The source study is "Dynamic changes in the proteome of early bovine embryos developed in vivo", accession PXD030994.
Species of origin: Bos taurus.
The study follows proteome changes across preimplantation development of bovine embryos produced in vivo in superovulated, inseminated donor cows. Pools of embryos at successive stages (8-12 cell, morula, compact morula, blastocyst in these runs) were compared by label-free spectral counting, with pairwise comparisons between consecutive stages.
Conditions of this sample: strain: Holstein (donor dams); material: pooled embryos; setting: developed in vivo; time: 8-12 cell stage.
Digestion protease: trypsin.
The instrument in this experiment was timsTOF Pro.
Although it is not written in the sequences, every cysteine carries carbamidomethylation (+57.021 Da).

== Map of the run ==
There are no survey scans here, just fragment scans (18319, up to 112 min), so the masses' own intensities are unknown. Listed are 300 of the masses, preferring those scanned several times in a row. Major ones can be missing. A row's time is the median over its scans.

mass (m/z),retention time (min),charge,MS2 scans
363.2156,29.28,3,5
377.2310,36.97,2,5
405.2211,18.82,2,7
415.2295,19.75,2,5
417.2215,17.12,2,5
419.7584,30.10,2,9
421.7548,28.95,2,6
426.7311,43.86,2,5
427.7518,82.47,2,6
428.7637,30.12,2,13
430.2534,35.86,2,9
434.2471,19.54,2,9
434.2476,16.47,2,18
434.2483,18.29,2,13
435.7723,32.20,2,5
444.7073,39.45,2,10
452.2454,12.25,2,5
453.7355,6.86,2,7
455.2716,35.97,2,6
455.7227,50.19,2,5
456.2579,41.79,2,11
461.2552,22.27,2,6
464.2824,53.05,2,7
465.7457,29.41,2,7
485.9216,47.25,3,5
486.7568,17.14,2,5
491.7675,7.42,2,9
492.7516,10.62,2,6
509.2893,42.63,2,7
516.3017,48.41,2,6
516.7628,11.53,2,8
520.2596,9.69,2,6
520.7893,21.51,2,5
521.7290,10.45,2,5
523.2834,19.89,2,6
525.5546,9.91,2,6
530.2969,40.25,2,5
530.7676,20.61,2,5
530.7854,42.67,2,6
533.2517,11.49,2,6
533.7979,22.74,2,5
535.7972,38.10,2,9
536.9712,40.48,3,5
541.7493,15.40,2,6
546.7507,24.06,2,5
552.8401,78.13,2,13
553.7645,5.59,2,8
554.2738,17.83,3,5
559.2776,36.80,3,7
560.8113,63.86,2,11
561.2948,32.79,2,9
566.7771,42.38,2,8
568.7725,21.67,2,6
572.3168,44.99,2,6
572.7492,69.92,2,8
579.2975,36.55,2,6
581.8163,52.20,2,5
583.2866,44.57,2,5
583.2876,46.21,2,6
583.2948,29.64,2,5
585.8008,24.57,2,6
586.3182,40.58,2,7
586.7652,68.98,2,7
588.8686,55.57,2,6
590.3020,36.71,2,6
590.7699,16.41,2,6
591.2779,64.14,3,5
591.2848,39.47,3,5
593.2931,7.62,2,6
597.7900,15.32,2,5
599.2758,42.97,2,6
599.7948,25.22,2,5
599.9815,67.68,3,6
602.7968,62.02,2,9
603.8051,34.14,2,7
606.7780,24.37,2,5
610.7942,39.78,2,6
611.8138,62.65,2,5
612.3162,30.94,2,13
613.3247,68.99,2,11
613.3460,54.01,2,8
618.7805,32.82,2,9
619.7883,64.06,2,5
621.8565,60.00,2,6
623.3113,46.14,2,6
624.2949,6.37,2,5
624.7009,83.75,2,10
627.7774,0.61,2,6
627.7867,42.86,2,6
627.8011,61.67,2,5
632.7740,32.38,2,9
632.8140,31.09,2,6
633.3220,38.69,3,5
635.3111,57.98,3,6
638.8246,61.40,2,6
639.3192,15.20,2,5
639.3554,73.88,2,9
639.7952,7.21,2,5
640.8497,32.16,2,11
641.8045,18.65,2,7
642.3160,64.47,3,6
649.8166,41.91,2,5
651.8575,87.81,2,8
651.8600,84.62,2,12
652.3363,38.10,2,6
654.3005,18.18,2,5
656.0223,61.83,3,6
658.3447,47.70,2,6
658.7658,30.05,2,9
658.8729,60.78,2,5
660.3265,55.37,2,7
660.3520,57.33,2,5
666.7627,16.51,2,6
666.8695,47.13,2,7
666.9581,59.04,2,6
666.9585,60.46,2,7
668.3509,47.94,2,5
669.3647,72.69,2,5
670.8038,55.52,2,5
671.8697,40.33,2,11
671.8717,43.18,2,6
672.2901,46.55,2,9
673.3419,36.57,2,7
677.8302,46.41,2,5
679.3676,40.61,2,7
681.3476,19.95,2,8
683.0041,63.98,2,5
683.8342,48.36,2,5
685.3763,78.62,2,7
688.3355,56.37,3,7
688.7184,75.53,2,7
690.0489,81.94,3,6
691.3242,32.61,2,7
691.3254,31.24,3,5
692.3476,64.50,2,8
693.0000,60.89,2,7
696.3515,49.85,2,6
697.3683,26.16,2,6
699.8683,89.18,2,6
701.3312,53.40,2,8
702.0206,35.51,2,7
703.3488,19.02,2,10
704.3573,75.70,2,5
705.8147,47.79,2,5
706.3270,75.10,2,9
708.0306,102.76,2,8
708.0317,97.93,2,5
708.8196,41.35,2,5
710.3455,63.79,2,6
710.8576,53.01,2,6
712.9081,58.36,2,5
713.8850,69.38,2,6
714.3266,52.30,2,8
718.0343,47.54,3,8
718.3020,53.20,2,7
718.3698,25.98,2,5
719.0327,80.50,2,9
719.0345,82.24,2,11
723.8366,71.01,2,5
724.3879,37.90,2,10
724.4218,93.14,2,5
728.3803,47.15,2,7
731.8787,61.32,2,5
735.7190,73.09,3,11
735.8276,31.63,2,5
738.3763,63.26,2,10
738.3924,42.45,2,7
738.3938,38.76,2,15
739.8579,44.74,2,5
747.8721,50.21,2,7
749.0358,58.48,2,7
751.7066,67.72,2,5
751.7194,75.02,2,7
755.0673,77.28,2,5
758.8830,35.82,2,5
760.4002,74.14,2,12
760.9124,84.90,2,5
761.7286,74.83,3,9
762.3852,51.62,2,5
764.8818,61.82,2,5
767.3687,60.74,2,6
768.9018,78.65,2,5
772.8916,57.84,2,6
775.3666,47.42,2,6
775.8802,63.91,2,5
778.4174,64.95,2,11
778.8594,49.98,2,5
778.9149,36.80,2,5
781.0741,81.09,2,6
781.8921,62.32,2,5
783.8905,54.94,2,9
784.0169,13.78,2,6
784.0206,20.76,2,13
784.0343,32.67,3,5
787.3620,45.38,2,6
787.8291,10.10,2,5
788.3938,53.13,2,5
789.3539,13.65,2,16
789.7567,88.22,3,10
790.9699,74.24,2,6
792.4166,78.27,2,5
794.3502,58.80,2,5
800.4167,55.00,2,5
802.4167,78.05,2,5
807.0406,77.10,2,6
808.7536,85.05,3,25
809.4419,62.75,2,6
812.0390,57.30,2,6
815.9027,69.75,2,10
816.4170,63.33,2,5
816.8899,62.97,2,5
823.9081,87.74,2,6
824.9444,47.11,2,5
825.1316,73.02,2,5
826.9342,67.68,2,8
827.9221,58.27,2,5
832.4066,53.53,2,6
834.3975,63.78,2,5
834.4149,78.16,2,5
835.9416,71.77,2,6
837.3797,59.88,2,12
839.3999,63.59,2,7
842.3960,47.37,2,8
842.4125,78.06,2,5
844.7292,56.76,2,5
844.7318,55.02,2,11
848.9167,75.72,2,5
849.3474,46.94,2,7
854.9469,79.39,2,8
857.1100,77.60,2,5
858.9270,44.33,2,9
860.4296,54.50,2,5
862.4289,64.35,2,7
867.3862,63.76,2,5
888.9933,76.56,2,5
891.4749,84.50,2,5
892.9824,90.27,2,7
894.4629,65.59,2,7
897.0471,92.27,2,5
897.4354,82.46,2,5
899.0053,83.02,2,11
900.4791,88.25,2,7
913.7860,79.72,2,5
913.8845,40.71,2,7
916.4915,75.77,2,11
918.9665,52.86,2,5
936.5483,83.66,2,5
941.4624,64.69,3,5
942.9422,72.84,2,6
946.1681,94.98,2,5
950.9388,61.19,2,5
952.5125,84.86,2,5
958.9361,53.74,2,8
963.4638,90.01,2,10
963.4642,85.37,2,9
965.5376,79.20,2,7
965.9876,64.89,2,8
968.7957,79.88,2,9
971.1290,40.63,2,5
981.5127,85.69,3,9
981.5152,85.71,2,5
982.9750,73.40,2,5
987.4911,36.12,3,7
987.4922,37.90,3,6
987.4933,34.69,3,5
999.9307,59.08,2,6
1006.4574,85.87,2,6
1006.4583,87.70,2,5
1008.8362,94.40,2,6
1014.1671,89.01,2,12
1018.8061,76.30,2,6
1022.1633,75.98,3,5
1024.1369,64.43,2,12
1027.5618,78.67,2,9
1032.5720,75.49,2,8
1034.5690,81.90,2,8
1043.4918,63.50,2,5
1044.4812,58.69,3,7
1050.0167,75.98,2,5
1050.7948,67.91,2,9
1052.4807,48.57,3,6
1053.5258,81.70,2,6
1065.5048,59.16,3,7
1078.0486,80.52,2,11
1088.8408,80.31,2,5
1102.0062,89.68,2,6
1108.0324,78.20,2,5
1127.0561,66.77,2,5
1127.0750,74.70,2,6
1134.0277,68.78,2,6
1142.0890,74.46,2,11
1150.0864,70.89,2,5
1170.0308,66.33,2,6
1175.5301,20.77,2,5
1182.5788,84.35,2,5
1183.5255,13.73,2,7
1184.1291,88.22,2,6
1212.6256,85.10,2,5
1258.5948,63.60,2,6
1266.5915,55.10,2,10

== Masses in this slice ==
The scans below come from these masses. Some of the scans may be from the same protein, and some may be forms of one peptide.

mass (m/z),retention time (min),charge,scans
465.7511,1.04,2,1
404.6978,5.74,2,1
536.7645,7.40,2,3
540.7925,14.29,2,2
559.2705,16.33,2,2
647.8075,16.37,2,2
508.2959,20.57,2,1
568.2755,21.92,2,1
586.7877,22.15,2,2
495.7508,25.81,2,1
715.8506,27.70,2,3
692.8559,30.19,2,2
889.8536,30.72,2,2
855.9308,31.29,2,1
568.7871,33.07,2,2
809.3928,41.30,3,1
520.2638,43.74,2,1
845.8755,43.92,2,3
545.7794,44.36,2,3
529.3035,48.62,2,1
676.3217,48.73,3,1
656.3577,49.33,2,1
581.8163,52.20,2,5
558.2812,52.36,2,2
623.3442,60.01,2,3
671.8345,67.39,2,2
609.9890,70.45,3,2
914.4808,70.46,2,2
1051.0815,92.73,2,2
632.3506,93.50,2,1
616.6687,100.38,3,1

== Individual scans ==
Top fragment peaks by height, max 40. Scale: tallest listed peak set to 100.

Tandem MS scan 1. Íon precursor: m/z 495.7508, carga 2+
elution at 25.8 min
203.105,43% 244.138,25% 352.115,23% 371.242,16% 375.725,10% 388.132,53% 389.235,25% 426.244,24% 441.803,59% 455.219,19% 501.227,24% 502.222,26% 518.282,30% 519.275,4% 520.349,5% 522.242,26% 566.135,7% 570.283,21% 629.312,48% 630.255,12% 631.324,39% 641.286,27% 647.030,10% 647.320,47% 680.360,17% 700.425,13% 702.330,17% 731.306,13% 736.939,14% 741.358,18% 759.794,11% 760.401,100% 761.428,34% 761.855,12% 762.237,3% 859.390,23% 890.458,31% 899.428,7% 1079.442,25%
Annotated peaks:
203.105,a2
388.132,int EEE
389.235,y3
455.219,b4-H2O
518.282,y4
629.312,y5-H2O
647.320,y5
731.306,b6
760.401,y6
Hits:
* TEIEEELK (0.99)
Source protein: BCL2 like 13 (BCL2L13, A0AAA9SC71)

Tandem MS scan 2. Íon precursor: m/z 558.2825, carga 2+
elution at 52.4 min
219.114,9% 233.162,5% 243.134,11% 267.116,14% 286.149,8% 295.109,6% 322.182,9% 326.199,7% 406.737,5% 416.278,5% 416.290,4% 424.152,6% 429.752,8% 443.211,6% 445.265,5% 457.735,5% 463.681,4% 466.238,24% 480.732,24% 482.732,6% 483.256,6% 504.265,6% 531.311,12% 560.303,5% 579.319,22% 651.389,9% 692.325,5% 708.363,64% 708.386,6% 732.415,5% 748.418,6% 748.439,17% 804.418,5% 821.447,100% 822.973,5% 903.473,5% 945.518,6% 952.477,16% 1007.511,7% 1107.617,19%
Annotated peaks:
243.134,int LE
267.116,a2
286.149,y2-NH3
295.109,b2
466.238,y3
579.319,y4
708.363,y5
804.418,y6-NH3
821.447,y6
952.477,y7
Hits:
* YMLELYQR (0.99)
Source protein: Bone morphogenetic protein 15 (BMP15, Q6PX77)

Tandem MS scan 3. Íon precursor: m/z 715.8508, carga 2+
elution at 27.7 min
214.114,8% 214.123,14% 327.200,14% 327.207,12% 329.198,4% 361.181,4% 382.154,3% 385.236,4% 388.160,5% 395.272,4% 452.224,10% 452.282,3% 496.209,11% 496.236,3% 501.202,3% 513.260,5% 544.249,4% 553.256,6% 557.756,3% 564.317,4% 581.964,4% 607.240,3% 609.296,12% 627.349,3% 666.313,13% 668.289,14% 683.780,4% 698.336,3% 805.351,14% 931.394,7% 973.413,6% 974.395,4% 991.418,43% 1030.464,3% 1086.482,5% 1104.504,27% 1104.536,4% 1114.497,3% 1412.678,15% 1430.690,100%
Annotated peaks:
214.123,b2
327.200,b3
452.224,y3
496.209,y8 2+
544.249,y9-NH3 2+
609.296,y10 2+
666.313,y11 2+
668.289,y5
805.351,y6
973.413,y8-H2O
974.395,y8-NH3
991.418,y8
1086.482,y9-H2O
1104.504,y9
1430.690,prec
Hits:
* VNLIGEHTDYNR (0.99)
Source protein: Galactokinase (GALK1, A6H768)

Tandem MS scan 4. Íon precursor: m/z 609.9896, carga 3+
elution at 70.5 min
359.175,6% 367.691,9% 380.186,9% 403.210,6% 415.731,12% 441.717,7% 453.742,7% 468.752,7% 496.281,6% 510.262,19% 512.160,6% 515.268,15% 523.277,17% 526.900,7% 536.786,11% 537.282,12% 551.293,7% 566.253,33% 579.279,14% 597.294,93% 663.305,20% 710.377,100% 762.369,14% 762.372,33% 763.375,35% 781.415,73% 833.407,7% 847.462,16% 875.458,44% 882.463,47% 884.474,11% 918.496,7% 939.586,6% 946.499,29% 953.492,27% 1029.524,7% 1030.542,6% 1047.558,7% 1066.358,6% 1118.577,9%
Annotated peaks:
380.186,b3
510.262,y4
515.268,b10-H2O 2+
566.253,b5
579.279,y5-H2O
597.294,y5
663.305,b6
710.377,y6
762.372,b7
781.415,y7
847.462,a8
875.458,b8
882.463,y8
918.496,a9
946.499,b9
953.492,y9
1029.524,b10-H2O
1118.577,b11
Hits:
* LEHGEPVLATAISSFTR (0.99)
Source protein: Transducin-like enhancer protein 6 (TLE6, A0AAA9ST08)

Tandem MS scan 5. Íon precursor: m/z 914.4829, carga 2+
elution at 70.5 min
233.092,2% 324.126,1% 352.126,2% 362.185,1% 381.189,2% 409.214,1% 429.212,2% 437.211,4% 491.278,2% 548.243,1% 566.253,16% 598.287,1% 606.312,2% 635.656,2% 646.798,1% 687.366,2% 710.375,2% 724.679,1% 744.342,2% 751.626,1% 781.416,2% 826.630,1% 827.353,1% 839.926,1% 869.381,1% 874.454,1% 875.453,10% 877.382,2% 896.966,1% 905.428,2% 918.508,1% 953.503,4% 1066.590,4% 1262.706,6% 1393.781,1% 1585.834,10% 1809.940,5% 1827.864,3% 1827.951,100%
Same neutral mass as scan 4, in a different charge state and at about the same time. The peaks in common include that scan's b5, b8, y6, y7 and y9.
Annotated peaks:
324.126,int EHG
362.185,b3-H2O
409.214,a4
437.211,b4
548.243,b5-H2O
566.253,b5
687.366,y13-H2O 2+
710.375,y6
781.416,y7
875.453,b8
953.503,y9
1066.590,y10
1262.706,y12
1585.834,y15
1827.951,prec
Hits:
* LEHGEPVLATAISSFTR (0.90)
Source protein: Transducin-like enhancer protein 6 (TLE6, A0AAA9ST08)

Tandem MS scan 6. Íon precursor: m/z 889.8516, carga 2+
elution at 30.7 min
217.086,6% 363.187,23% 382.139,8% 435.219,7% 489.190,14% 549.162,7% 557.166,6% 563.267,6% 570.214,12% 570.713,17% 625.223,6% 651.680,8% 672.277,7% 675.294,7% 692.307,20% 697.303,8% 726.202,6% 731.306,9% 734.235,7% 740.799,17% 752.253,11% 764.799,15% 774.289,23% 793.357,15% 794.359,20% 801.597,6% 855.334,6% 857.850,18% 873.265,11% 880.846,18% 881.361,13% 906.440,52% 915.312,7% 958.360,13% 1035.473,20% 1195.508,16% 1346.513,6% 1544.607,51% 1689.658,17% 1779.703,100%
Annotated peaks:
363.187,y3
563.267,y5
692.307,y6
793.357,y7
873.265,b7
880.846,prec-H2O 2+
906.440,y8
1035.473,y9
1195.508,y10
1544.607,y13
1689.658,y14-H2O
Hits:
* AYSDM(+15.99)CELTEEASEK (0.99)
Source protein: Regulator of microtubule dynamics protein 3 (RMDN3, Q1JQC5)

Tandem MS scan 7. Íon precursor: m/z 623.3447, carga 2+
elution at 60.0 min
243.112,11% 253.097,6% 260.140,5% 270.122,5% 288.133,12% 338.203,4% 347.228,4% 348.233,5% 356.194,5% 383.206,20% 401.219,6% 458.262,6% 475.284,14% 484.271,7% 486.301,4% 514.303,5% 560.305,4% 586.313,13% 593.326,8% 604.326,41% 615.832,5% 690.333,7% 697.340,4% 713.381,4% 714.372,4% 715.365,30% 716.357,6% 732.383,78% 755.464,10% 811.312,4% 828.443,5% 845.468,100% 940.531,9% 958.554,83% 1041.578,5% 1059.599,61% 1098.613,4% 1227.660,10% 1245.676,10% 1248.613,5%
Annotated peaks:
260.140,a2
270.122,b2-H2O
288.133,b2
383.206,b3-H2O
401.219,b3
458.262,y4-NH3
484.271,int LLQE
486.301,a4
514.303,b4
604.326,y5
714.372,y6-H2O
715.365,y6-NH3
732.383,y6
828.443,y7-NH3
845.468,y7
940.531,y8-H2O
958.554,y8
1041.578,y9-H2O
1059.599,y9
1245.676,prec
Hits:
* WTLLQERATK (0.90)
Source protein: VPS10 domain-containing receptor SorCS2 (SORCS2, A0A3Q1MCZ0)

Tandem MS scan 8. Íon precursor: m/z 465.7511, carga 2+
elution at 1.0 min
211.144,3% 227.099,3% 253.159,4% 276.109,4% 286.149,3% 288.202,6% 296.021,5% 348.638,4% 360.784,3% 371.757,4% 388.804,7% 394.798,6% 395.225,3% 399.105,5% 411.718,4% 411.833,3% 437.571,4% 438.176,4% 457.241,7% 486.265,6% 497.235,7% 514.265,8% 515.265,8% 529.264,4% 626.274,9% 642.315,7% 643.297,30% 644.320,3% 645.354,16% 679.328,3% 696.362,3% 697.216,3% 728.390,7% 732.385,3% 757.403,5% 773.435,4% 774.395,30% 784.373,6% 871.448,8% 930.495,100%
Annotated peaks:
286.149,b2
288.202,y2
457.241,prec-NH3 2+
486.265,a4
497.235,b4-NH3
514.265,b4
529.264,y4-NH3
626.274,b5-NH3
643.297,b5
645.354,y5
774.395,y6
930.495,prec
Hits:
* REVEELR (0.60)
Source protein: Regulator of microtubule dynamics protein 3 (RMDN3, Q1JQC5), if the peptide is right

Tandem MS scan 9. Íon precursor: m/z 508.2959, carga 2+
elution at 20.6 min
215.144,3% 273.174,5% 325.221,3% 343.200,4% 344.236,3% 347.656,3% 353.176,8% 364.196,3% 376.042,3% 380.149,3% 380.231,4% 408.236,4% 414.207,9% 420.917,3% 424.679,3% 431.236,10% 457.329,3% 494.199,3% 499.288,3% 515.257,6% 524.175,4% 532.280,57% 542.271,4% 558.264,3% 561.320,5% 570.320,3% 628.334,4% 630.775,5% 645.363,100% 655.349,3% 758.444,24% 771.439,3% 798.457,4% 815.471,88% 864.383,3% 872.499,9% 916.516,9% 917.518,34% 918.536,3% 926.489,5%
Annotated peaks:
408.236,y8 2+
414.207,y4-NH3
431.236,y4
499.288,prec-H2O 2+
515.257,y5-NH3
532.280,y5
628.334,y6-NH3
645.363,y6
758.444,y7
815.471,y8
916.516,y9
Hits:
* VTGIITQGAR (0.99)
Source protein: Lactadherin (MFGE8, Q95114)

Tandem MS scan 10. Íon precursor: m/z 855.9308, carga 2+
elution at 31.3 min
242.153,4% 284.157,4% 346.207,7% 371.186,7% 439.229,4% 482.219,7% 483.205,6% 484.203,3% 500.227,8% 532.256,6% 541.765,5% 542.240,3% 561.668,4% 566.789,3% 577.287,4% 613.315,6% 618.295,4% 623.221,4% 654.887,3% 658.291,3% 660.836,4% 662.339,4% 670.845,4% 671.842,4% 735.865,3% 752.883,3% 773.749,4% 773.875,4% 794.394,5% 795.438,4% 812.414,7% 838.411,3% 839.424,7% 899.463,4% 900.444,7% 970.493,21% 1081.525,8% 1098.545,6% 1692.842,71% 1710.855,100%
Annotated peaks:
242.153,b2
346.207,y3
371.186,b3
482.219,b4-H2O
483.205,b4-NH3
500.227,b4
613.315,b5
662.339,y12-NH3 2+
670.845,y12 2+
773.875,b14-H2O 2+
794.394,b7-H2O
812.414,b7
899.463,b8
970.493,y9
1081.525,y10-NH3
1098.545,y10
1710.855,prec
Hits:
* QLEELQASHTDLQAK (0.99)
Source protein: Coiled-coil domain-containing protein 93 (CCDC93, A0AAA9RRF6)

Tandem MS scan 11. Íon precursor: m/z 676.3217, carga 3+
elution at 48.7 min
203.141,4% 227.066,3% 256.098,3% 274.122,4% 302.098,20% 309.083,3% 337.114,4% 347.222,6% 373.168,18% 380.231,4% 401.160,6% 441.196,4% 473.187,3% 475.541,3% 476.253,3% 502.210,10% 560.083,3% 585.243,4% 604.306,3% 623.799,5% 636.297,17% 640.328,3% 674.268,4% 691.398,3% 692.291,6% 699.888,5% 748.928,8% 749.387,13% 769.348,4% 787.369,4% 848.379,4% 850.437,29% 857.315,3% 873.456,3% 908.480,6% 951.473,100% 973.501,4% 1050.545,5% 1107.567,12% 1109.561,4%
Annotated peaks: no ion series assigned
Hits: unassigned
A peptide near this m/z would explain some peaks: DEGVTTLCESLK/2 at m/z 676.32, with b3 302.098, b5 502.210, y5 636.297, y6 749.387, y7 850.437, y9 1050.545, y10 1107.567

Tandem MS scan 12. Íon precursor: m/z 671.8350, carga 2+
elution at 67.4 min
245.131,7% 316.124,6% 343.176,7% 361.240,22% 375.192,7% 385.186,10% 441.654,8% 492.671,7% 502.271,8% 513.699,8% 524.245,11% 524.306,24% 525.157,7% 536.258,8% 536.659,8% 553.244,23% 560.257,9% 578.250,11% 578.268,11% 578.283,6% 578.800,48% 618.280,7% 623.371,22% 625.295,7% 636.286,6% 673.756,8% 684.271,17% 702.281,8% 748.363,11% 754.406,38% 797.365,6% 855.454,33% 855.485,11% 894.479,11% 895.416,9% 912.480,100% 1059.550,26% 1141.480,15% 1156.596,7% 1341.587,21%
Annotated peaks:
361.240,y3
524.306,y4
578.800,y10 2+
623.371,y5
702.281,b7-H2O
754.406,y6
855.454,y7
912.480,y8
1059.550,y9
1156.596,y10
Hits:
* EGPFGTMVYTIK (0.99)
Source protein: Metalloproteinase inhibitor 3 (TIMP3, P79121)

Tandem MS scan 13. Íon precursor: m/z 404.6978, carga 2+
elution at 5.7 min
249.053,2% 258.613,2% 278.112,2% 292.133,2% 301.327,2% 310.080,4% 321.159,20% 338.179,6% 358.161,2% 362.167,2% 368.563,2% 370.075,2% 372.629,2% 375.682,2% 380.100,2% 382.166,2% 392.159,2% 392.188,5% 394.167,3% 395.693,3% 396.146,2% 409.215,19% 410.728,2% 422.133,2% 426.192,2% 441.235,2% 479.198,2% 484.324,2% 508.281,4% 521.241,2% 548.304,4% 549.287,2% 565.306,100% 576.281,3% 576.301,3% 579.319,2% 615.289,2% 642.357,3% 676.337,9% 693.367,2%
Annotated peaks:
321.159,y2-NH3
338.179,y2
382.166,b4-H2O
392.188,y3-NH3
395.693,prec-H2O 2+
409.215,y3
508.281,y4
565.306,y5
676.337,y6-NH3
693.367,y6
Hits:
* DQGVAYR (0.99)
Source protein: Tissue-type plasminogen activator (PLAT, Q28198)

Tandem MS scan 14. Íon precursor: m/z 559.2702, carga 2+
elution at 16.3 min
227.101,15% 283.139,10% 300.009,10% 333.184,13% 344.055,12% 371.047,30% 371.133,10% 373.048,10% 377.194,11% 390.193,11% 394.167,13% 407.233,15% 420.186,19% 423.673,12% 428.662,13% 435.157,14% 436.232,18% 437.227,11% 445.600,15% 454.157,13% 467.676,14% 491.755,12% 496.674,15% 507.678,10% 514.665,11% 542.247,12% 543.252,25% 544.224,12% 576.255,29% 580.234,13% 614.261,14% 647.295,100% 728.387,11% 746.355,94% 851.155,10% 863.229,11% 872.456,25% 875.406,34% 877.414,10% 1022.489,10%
Annotated peaks:
390.193,y4
576.255,y6
647.295,y7
746.355,y8
875.406,y9
Hits:
* ELEVAEGEGGK (0.99)
Source protein: Hsp90 co-chaperone Cdc37 (CDC37, Q5EAC6)

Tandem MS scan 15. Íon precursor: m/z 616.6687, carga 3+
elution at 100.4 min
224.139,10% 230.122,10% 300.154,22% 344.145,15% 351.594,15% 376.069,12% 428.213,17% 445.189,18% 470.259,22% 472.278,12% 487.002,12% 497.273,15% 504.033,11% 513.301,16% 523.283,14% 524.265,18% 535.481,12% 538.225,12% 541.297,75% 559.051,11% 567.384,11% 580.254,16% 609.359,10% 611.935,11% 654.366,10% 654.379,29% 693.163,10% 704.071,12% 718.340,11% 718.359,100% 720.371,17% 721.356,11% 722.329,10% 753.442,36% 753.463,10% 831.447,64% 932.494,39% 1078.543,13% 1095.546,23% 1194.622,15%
Annotated peaks:
300.154,b3
344.145,int IDD
428.213,b4
445.189,int TIDD
470.259,int DIQL
513.301,a5
523.283,b5-H2O
524.265,b5-NH3
541.297,b5
654.366,y11 2+
654.379,b6
718.359,y6
753.442,b7
831.447,y7
932.494,y8
1078.543,y9-NH3
1095.546,y9
1194.622,y10
Hits:
* ADIQLLVYTIDDLIDK (0.99)
Source protein: Palmitoyl-protein thioesterase ABHD10, mitochondrial (ABHD10, Q5E9H9)

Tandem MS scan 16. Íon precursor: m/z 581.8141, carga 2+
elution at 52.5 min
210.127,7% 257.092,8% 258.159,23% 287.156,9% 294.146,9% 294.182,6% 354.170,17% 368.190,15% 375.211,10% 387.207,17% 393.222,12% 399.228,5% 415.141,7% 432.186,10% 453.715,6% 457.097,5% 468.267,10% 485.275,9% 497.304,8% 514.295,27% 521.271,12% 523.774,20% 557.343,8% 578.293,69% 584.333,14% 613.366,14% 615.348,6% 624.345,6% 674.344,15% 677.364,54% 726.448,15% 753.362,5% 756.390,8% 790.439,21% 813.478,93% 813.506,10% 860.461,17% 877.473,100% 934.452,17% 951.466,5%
Annotated peaks:
258.159,a2
294.146,y2
387.207,y7-NH3 2+
432.186,int GQVM(+15.99)
514.295,y5-CH4SO
521.271,y4
523.774,y9-NH3 2+
578.293,y5
613.366,y6-CH4SO
624.345,b6-H2O
677.364,y6
726.448,y7-CH4SO
790.439,y7
813.478,y8-CH4SO
877.473,y8
Hits:
* VWSLVGQVM(+15.99)K (0.99)
Source protein: Transducin-like enhancer protein 6 (TLE6, A0AAA9ST08)

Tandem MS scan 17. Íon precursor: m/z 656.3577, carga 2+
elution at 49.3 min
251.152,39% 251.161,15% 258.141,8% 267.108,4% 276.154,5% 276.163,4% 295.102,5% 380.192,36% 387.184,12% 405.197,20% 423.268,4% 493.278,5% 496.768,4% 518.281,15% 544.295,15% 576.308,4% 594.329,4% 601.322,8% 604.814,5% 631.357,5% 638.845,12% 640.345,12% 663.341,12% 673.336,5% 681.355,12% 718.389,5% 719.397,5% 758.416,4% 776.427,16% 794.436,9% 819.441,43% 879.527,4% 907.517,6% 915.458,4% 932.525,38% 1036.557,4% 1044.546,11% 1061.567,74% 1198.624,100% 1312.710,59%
Annotated peaks:
251.152,b2
258.141,y2-H2O
267.108,int HE
276.154,y2
380.192,b3
387.184,y3-H2O
405.197,y3
493.278,b4
518.281,y4
576.308,b5-H2O
594.329,b5
631.357,y5
663.341,b6-H2O
681.355,b6
718.389,y6
776.427,b7-H2O
794.436,b7
819.441,y7
879.527,a8
907.517,b8
932.525,y8
1036.557,b9
1044.546,y9-NH3
1061.567,y9
1198.624,y10
Hits:
* IHELTSLLEEK (0.99)
Source protein: POF1B actin binding protein (POF1B, A0A3Q1M9P6)

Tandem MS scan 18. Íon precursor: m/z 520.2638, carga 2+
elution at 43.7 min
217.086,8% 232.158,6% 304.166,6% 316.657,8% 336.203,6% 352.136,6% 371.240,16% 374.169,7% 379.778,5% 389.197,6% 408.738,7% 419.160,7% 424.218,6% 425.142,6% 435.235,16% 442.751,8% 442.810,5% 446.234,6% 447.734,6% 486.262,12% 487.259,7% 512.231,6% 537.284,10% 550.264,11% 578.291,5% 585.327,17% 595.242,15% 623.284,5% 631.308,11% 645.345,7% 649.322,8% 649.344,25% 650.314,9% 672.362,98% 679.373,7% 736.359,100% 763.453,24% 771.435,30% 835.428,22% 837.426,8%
Annotated peaks:
304.166,b3
316.657,y5-NH3 2+
371.240,y3-CH4SO
435.235,y3
486.262,y4-CH4SO
550.264,y4
649.344,y5
672.362,y6-CH4SO
736.359,y6
771.435,y7-CH4SO
835.428,y7
Hits:
* GFVSVDM(+15.99)IR (0.99)
Source protein: NADH-cytochrome b5 reductase 1 (CYB5R1, Q3MHW9)

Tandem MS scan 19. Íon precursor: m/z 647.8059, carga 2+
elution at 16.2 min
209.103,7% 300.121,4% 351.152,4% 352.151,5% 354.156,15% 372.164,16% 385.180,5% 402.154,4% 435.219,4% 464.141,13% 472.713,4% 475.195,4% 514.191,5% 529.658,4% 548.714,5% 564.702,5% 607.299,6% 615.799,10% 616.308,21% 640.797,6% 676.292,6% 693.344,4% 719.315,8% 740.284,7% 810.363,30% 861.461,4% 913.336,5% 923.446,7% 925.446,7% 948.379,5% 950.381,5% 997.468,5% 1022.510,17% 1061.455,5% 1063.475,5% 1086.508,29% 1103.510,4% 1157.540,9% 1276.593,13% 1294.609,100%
Annotated peaks:
209.103,b2
351.152,b6-H2O 2+
354.156,b3-H2O
372.164,b3
435.219,int AYLS
464.141,int SM(+15.99)ND
719.315,b6
810.363,y7
923.446,y8
948.379,b8
997.468,b9-CH4SO
1022.510,y9-CH4SO
1086.508,y9
1157.540,y10
1294.609,prec
Hits:
* HAYLSM(+15.99)NDISK (0.99)
Source protein: Collectin-43 (CL43, P42916)

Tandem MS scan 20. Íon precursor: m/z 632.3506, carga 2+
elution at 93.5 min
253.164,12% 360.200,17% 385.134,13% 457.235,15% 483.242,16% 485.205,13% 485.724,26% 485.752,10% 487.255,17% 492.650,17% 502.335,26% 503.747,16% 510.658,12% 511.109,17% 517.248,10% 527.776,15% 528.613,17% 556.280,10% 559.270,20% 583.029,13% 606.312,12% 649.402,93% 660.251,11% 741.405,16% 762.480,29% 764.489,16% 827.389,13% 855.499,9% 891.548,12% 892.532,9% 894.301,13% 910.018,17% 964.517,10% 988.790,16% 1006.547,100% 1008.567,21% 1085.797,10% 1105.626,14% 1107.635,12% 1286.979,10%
Annotated peaks:
502.335,y4
649.402,y5
762.480,y6
1006.547,y8
1105.626,y9
Hits:
* SAVDELFTLLR (0.99)
Source protein: Sec1 family domain containing 2 (SCFD2, A0AAA9SE28)

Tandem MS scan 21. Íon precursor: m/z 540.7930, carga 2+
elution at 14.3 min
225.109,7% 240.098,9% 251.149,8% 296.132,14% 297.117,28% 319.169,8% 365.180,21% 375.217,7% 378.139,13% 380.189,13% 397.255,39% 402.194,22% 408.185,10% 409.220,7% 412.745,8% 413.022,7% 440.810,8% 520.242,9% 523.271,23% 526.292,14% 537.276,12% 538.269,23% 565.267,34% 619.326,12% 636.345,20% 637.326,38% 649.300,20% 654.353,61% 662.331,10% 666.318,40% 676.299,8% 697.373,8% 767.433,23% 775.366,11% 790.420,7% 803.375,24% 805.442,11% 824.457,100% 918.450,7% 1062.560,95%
Annotated peaks:
240.098,b2-NH3
251.149,int HL
296.132,b3-H2O
297.117,b3-NH3
319.169,y5-NH3 2+
375.217,y6-H2O 2+
380.189,int EHL
397.255,y3
402.194,b7-H2O 2+
409.220,b4-H2O
526.292,y4
537.276,b5-H2O
538.269,b5-NH3
636.345,y5-H2O
637.326,y5-NH3
654.353,y5
666.318,b6-H2O
767.433,y6
803.375,b7-H2O
824.457,y7
Hits:
* QQGIQEHLK (0.99)
Source protein: Transducin-like enhancer protein 6 (TLE6, A0AAA9ST08)

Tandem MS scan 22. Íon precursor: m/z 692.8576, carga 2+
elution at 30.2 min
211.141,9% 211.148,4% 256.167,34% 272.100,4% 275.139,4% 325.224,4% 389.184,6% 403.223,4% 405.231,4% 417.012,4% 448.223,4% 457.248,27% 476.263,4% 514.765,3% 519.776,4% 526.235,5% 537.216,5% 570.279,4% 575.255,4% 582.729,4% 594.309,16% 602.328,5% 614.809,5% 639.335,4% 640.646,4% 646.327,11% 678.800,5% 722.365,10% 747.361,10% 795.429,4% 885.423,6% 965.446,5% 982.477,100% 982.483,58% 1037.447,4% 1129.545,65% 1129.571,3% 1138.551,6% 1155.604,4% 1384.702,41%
Annotated peaks:
256.167,b3
457.248,y4
526.235,int PYQH
594.309,y5
614.809,y10 2+
722.365,y6
885.423,y7
965.446,y8-NH3
982.483,y8
1129.545,y9
1384.702,prec
Hits:
* GVVFPYQHPQGR (0.99)
Source protein: Hyaluronan and proteoglycan link protein 3 (HAPLN3, A5PK97)

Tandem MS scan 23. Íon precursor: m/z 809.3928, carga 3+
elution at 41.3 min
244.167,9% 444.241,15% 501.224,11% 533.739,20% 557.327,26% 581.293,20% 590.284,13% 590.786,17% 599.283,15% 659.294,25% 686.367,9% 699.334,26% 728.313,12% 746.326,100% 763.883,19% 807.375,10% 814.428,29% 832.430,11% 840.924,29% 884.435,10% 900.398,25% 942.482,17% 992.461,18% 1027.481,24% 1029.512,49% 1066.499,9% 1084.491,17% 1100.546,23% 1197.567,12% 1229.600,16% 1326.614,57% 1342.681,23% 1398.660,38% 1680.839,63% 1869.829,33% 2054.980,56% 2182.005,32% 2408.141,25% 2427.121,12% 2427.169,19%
Annotated peaks:
244.167,y2
444.241,y4
501.224,b5
533.739,b12-H2O 2+
557.327,y5
581.293,int PGPSLE
590.284,b13-H2O 2+
590.786,b13-NH3 2+
599.283,b13 2+
659.294,b7
686.367,y6
699.334,b15 2+
728.313,b8-H2O
746.326,b8
763.883,y14 2+
814.428,y7
840.924,y16 2+
884.435,y17 2+
900.398,b10
942.482,y8
1027.481,b21 2+
1029.512,y9
1084.491,b12
1100.546,y10
1197.567,b13
1229.600,y11
1326.614,b14
1342.681,y12
1680.839,y16
1869.829,b19
Hits:
* KDEGASASPGPSLEASQQELAEPK (0.99)
Source protein: GAGE domain-containing protein (LOC100848555, A0A3Q1MN52)

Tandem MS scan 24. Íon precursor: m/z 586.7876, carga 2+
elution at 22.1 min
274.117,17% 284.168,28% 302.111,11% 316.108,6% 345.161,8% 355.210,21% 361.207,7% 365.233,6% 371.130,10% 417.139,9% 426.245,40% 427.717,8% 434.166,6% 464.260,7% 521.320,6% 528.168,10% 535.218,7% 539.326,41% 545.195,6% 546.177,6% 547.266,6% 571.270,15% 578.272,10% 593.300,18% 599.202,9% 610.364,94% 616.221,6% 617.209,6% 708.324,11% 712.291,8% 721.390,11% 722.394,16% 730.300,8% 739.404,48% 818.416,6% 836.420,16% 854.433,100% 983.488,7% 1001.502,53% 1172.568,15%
Annotated peaks:
284.168,y2
302.111,b3-NH3
355.210,y3
361.207,y7-H2O 2+
417.139,b4-NH3
426.245,y4
427.717,y8 2+
434.166,b4
539.326,y5
545.195,b5-H2O
546.177,b5-NH3
578.272,prec-NH3 2+
610.364,y6
617.209,b6-NH3
721.390,y7-H2O
730.300,b7-NH3
739.404,y7
836.420,y8-H2O
854.433,y8
983.488,y9-H2O
1001.502,y9
1172.568,prec
Hits:
* GNFDEALAAHK (0.99)
Source protein: Protein disulfide-isomerase (P4HB, P05307)

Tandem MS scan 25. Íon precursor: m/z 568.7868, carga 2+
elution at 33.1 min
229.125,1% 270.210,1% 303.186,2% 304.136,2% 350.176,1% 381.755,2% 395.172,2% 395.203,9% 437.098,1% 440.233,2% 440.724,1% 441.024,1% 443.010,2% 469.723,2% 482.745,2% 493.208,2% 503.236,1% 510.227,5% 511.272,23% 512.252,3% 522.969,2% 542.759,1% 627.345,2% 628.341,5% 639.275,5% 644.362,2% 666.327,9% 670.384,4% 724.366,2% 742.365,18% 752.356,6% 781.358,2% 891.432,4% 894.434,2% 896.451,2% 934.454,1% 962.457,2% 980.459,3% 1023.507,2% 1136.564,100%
Annotated peaks:
395.203,y3
493.208,y4-NH3
510.227,y4
511.272,y8 2+
627.345,b5
639.275,y5
724.366,b6-H2O
742.365,b6
752.356,y6
891.432,y7-NH3
934.454,a8
962.457,b8
1136.564,prec
Hits:
* DLRLEDYGR (0.99)
Source protein: Hyaluronan and proteoglycan link protein 3 (HAPLN3, A5PK97)

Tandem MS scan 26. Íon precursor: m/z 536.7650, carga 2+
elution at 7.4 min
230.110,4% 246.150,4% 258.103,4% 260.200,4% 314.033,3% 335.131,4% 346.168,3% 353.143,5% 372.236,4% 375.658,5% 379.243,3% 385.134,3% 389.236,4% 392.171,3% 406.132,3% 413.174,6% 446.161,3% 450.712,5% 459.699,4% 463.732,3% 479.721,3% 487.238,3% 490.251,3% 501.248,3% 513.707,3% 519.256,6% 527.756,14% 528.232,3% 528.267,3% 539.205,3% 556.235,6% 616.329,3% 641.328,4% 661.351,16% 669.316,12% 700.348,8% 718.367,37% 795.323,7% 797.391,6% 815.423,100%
Annotated peaks:
230.110,a2
258.103,b2
260.200,y2
389.236,y3
463.732,y9-H2O 2+
527.756,prec-H2O 2+
556.235,int PGSNAE
661.351,y6
700.348,y7-H2O
718.367,y7
795.323,b8-H2O
815.423,y8
Hits:
* QEPGSNAEIK (0.99)
Source protein: Phospholipid hydroperoxide glutathione peroxidase (GPX4, Q9N2J2)

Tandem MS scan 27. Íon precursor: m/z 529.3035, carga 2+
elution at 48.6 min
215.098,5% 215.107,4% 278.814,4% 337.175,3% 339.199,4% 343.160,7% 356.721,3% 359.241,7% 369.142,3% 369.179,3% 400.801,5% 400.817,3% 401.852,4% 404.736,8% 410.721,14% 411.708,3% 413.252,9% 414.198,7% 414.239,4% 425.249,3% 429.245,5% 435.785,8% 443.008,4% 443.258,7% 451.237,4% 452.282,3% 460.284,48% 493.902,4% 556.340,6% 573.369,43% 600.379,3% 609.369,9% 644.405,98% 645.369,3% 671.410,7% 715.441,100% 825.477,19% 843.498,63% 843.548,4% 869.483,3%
Annotated peaks:
215.098,b2
343.160,b3
359.241,y3
413.252,y8-H2O 2+
414.198,b4
443.258,y4-NH3
460.284,y4
556.340,y5-NH3
573.369,y5
644.405,y6
715.441,y7
843.498,y8
Hits:
* DVQAALTLAR (0.99)
Source protein: 3-hydroxyacyl-CoA dehydrogenase type-2 (HSD17B10, O02691)

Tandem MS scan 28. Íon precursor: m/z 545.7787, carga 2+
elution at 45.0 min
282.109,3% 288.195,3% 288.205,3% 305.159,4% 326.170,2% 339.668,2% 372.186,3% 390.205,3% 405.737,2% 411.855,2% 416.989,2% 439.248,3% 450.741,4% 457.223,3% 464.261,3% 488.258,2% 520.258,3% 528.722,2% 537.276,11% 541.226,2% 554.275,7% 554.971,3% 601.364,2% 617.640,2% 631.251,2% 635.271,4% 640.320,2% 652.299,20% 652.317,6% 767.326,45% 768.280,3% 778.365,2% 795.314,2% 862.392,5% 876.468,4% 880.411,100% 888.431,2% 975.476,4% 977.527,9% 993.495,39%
Annotated peaks:
305.159,y2-NH3
439.248,b4
457.223,int LLDD
537.276,y4
554.275,b5
635.271,y5-NH3
652.299,y5
767.326,y6
862.392,y7-H2O
880.411,y7
975.476,y8-H2O
993.495,y8
Hits:
* PLLDDSQFR (0.99)
Source protein: Carnitine O-palmitoyltransferase 2, mitochondrial (CPT2, Q2KJB7)

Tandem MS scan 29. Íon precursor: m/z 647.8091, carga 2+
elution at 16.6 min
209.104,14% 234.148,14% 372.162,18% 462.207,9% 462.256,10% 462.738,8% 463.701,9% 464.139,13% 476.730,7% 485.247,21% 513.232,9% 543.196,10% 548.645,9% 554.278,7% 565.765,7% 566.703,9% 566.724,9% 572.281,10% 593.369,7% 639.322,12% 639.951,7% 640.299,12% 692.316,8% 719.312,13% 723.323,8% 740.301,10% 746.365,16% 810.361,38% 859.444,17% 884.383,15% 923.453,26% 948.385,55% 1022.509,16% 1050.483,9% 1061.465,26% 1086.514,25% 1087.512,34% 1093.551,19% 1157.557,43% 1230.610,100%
Same precursor as scan 19 and at about the same time. The peaks in common include scan 19's b2, b3, b6, b8, y7, y8, y9 and y10.
Annotated peaks:
209.104,b2
234.148,y2
372.162,b3
462.256,y4
485.247,b4
554.278,b5-H2O
572.281,b5
719.312,b6
723.323,y6
746.365,y7-CH4SO
810.361,y7
859.444,y8-CH4SO
884.383,b8-CH4SO
923.453,y8
948.385,b8
1022.509,y9-CH4SO
1061.465,b9
1086.514,y9
1087.512,y9 13C
1093.551,y10-CH4SO
1157.557,y10
Hits:
* HAYLSM(+15.99)NDISK (0.99)
Source protein: Collectin-43 (CL43, P42916)

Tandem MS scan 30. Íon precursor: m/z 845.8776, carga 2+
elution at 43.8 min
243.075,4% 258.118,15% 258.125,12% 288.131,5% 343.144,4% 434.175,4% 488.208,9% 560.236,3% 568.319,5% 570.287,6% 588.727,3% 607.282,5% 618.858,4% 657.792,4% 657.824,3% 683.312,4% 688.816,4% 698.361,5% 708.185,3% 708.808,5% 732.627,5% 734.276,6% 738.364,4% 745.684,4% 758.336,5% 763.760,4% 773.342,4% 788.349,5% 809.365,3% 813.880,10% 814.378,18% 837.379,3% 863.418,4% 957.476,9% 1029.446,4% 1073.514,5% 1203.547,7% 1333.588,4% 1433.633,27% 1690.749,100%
Annotated peaks:
258.125,b2
488.208,b4
568.319,y5
657.792,y11-H2O 2+
708.808,b12 2+
734.276,b6
813.880,prec-CH4SO 2+
814.378,prec-CH4SO 2+ 13C
837.379,prec-NH3 2+
957.476,y8
1203.547,y10
1433.633,y12
1690.749,prec
Hits:
* AWTEMDIM(+15.99)EHVGQK (0.90)
Source protein: Bone morphogenetic protein 15 (BMP15, Q6PX77)

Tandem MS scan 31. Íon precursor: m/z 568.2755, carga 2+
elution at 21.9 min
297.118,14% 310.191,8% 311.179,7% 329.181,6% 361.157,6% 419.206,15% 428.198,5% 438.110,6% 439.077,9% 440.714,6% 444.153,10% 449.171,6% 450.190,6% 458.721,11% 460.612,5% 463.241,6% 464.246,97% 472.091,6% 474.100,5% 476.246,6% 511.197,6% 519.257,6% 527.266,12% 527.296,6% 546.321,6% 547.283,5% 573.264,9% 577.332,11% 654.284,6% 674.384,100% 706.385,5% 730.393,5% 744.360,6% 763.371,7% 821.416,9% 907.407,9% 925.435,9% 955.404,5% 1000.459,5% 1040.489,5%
Annotated peaks:
297.118,b3-H2O
329.181,y6-NH3 2+
444.153,b4-H2O
464.246,y4
577.332,y5
654.284,b6-H2O
674.384,y6
821.416,y7
Hits:
* EANM(+15.99)PLPGYK (0.90)
Source protein: Plastin-3 (PLS3, A7E3Q8)

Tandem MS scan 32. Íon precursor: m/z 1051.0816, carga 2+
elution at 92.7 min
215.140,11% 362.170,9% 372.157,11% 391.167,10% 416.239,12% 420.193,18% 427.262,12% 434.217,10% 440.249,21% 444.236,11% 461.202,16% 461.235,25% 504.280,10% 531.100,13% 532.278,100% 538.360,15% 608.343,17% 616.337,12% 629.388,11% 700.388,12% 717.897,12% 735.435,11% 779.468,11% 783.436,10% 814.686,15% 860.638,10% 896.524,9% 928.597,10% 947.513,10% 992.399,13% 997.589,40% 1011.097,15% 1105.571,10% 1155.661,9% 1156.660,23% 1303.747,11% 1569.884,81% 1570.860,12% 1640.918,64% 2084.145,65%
Annotated peaks:
504.280,a5
532.278,b5
735.435,b8-CH4SO
997.589,y9
1155.661,y11
1569.884,y15
1640.918,y16
Hits:
* VM(+15.99)TIAPGLFGTPLLTTLPDK (0.60)
Source protein: 3-hydroxyacyl-CoA dehydrogenase type-2 (HSD17B10, O02691), if the peptide is right

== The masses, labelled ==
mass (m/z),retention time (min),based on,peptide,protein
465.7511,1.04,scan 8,REVEELR (uncertain),"RMDN3, if the peptide is right"
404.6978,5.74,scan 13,DQGVAYR,PLAT
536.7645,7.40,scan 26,QEPGSNAEIK,GPX4
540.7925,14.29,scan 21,QQGIQEHLK,TLE6
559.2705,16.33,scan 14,ELEVAEGEGGK,CDC37
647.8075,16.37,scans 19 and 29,HAYLSM(+15.99)NDISK,CL43
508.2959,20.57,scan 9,VTGIITQGAR,MFGE8
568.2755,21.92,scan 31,EANM(+15.99)PLPGYK,PLS3
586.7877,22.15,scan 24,GNFDEALAAHK,P4HB
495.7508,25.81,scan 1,TEIEEELK,BCL2L13
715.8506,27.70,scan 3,VNLIGEHTDYNR,GALK1
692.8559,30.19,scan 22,GVVFPYQHPQGR,HAPLN3
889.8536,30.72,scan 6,AYSDM(+15.99)CELTEEASEK,RMDN3
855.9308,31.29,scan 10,QLEELQASHTDLQAK,CCDC93
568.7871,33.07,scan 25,DLRLEDYGR,HAPLN3
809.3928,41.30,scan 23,KDEGASASPGPSLEASQQELAEPK,GAGE domain-containing protein (A0A3Q1MN52)
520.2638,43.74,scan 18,GFVSVDM(+15.99)IR,CYB5R1
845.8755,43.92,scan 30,AWTEMDIM(+15.99)EHVGQK,BMP15
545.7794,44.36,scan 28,PLLDDSQFR,CPT2
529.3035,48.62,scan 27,DVQAALTLAR,HSD17B10
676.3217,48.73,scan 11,not assigned,-
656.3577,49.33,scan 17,IHELTSLLEEK,POF1B
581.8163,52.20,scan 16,VWSLVGQVM(+15.99)K,TLE6
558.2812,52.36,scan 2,YMLELYQR,BMP15
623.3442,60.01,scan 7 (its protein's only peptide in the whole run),WTLLQERATK,SORCS2 (rests on one peptide)
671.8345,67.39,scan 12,EGPFGTMVYTIK,TIMP3
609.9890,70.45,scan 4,LEHGEPVLATAISSFTR,TLE6
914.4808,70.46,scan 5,LEHGEPVLATAISSFTR,TLE6
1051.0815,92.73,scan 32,VM(+15.99)TIAPGLFGTPLLTTLPDK (uncertain),"HSD17B10, if the peptide is right"
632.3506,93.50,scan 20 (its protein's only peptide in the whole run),SAVDELFTLLR,SCFD2 (rests on one peptide)
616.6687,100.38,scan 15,ADIQLLVYTIDDLIDK,ABHD10

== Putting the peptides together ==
- Scans 2 and 30: 2 peptides of Bone morphogenetic protein 15 (BMP15, Q6PX77). These scans cover residues 69-76 and 180-193 of its 394 residues.
- Scans 4, 5, 16 and 21: 3 peptides of Transducin-like enhancer protein 6 (TLE6, A0AAA9ST08). These scans cover residues 46-54, 315-331 and 343-352 of its 604 residues.
- Scans 22 and 25: 2 peptides of Hyaluronan and proteoglycan link protein 3 (HAPLN3, A5PK97). These scans cover residues 135-143 and 165-176 of its 360 residues.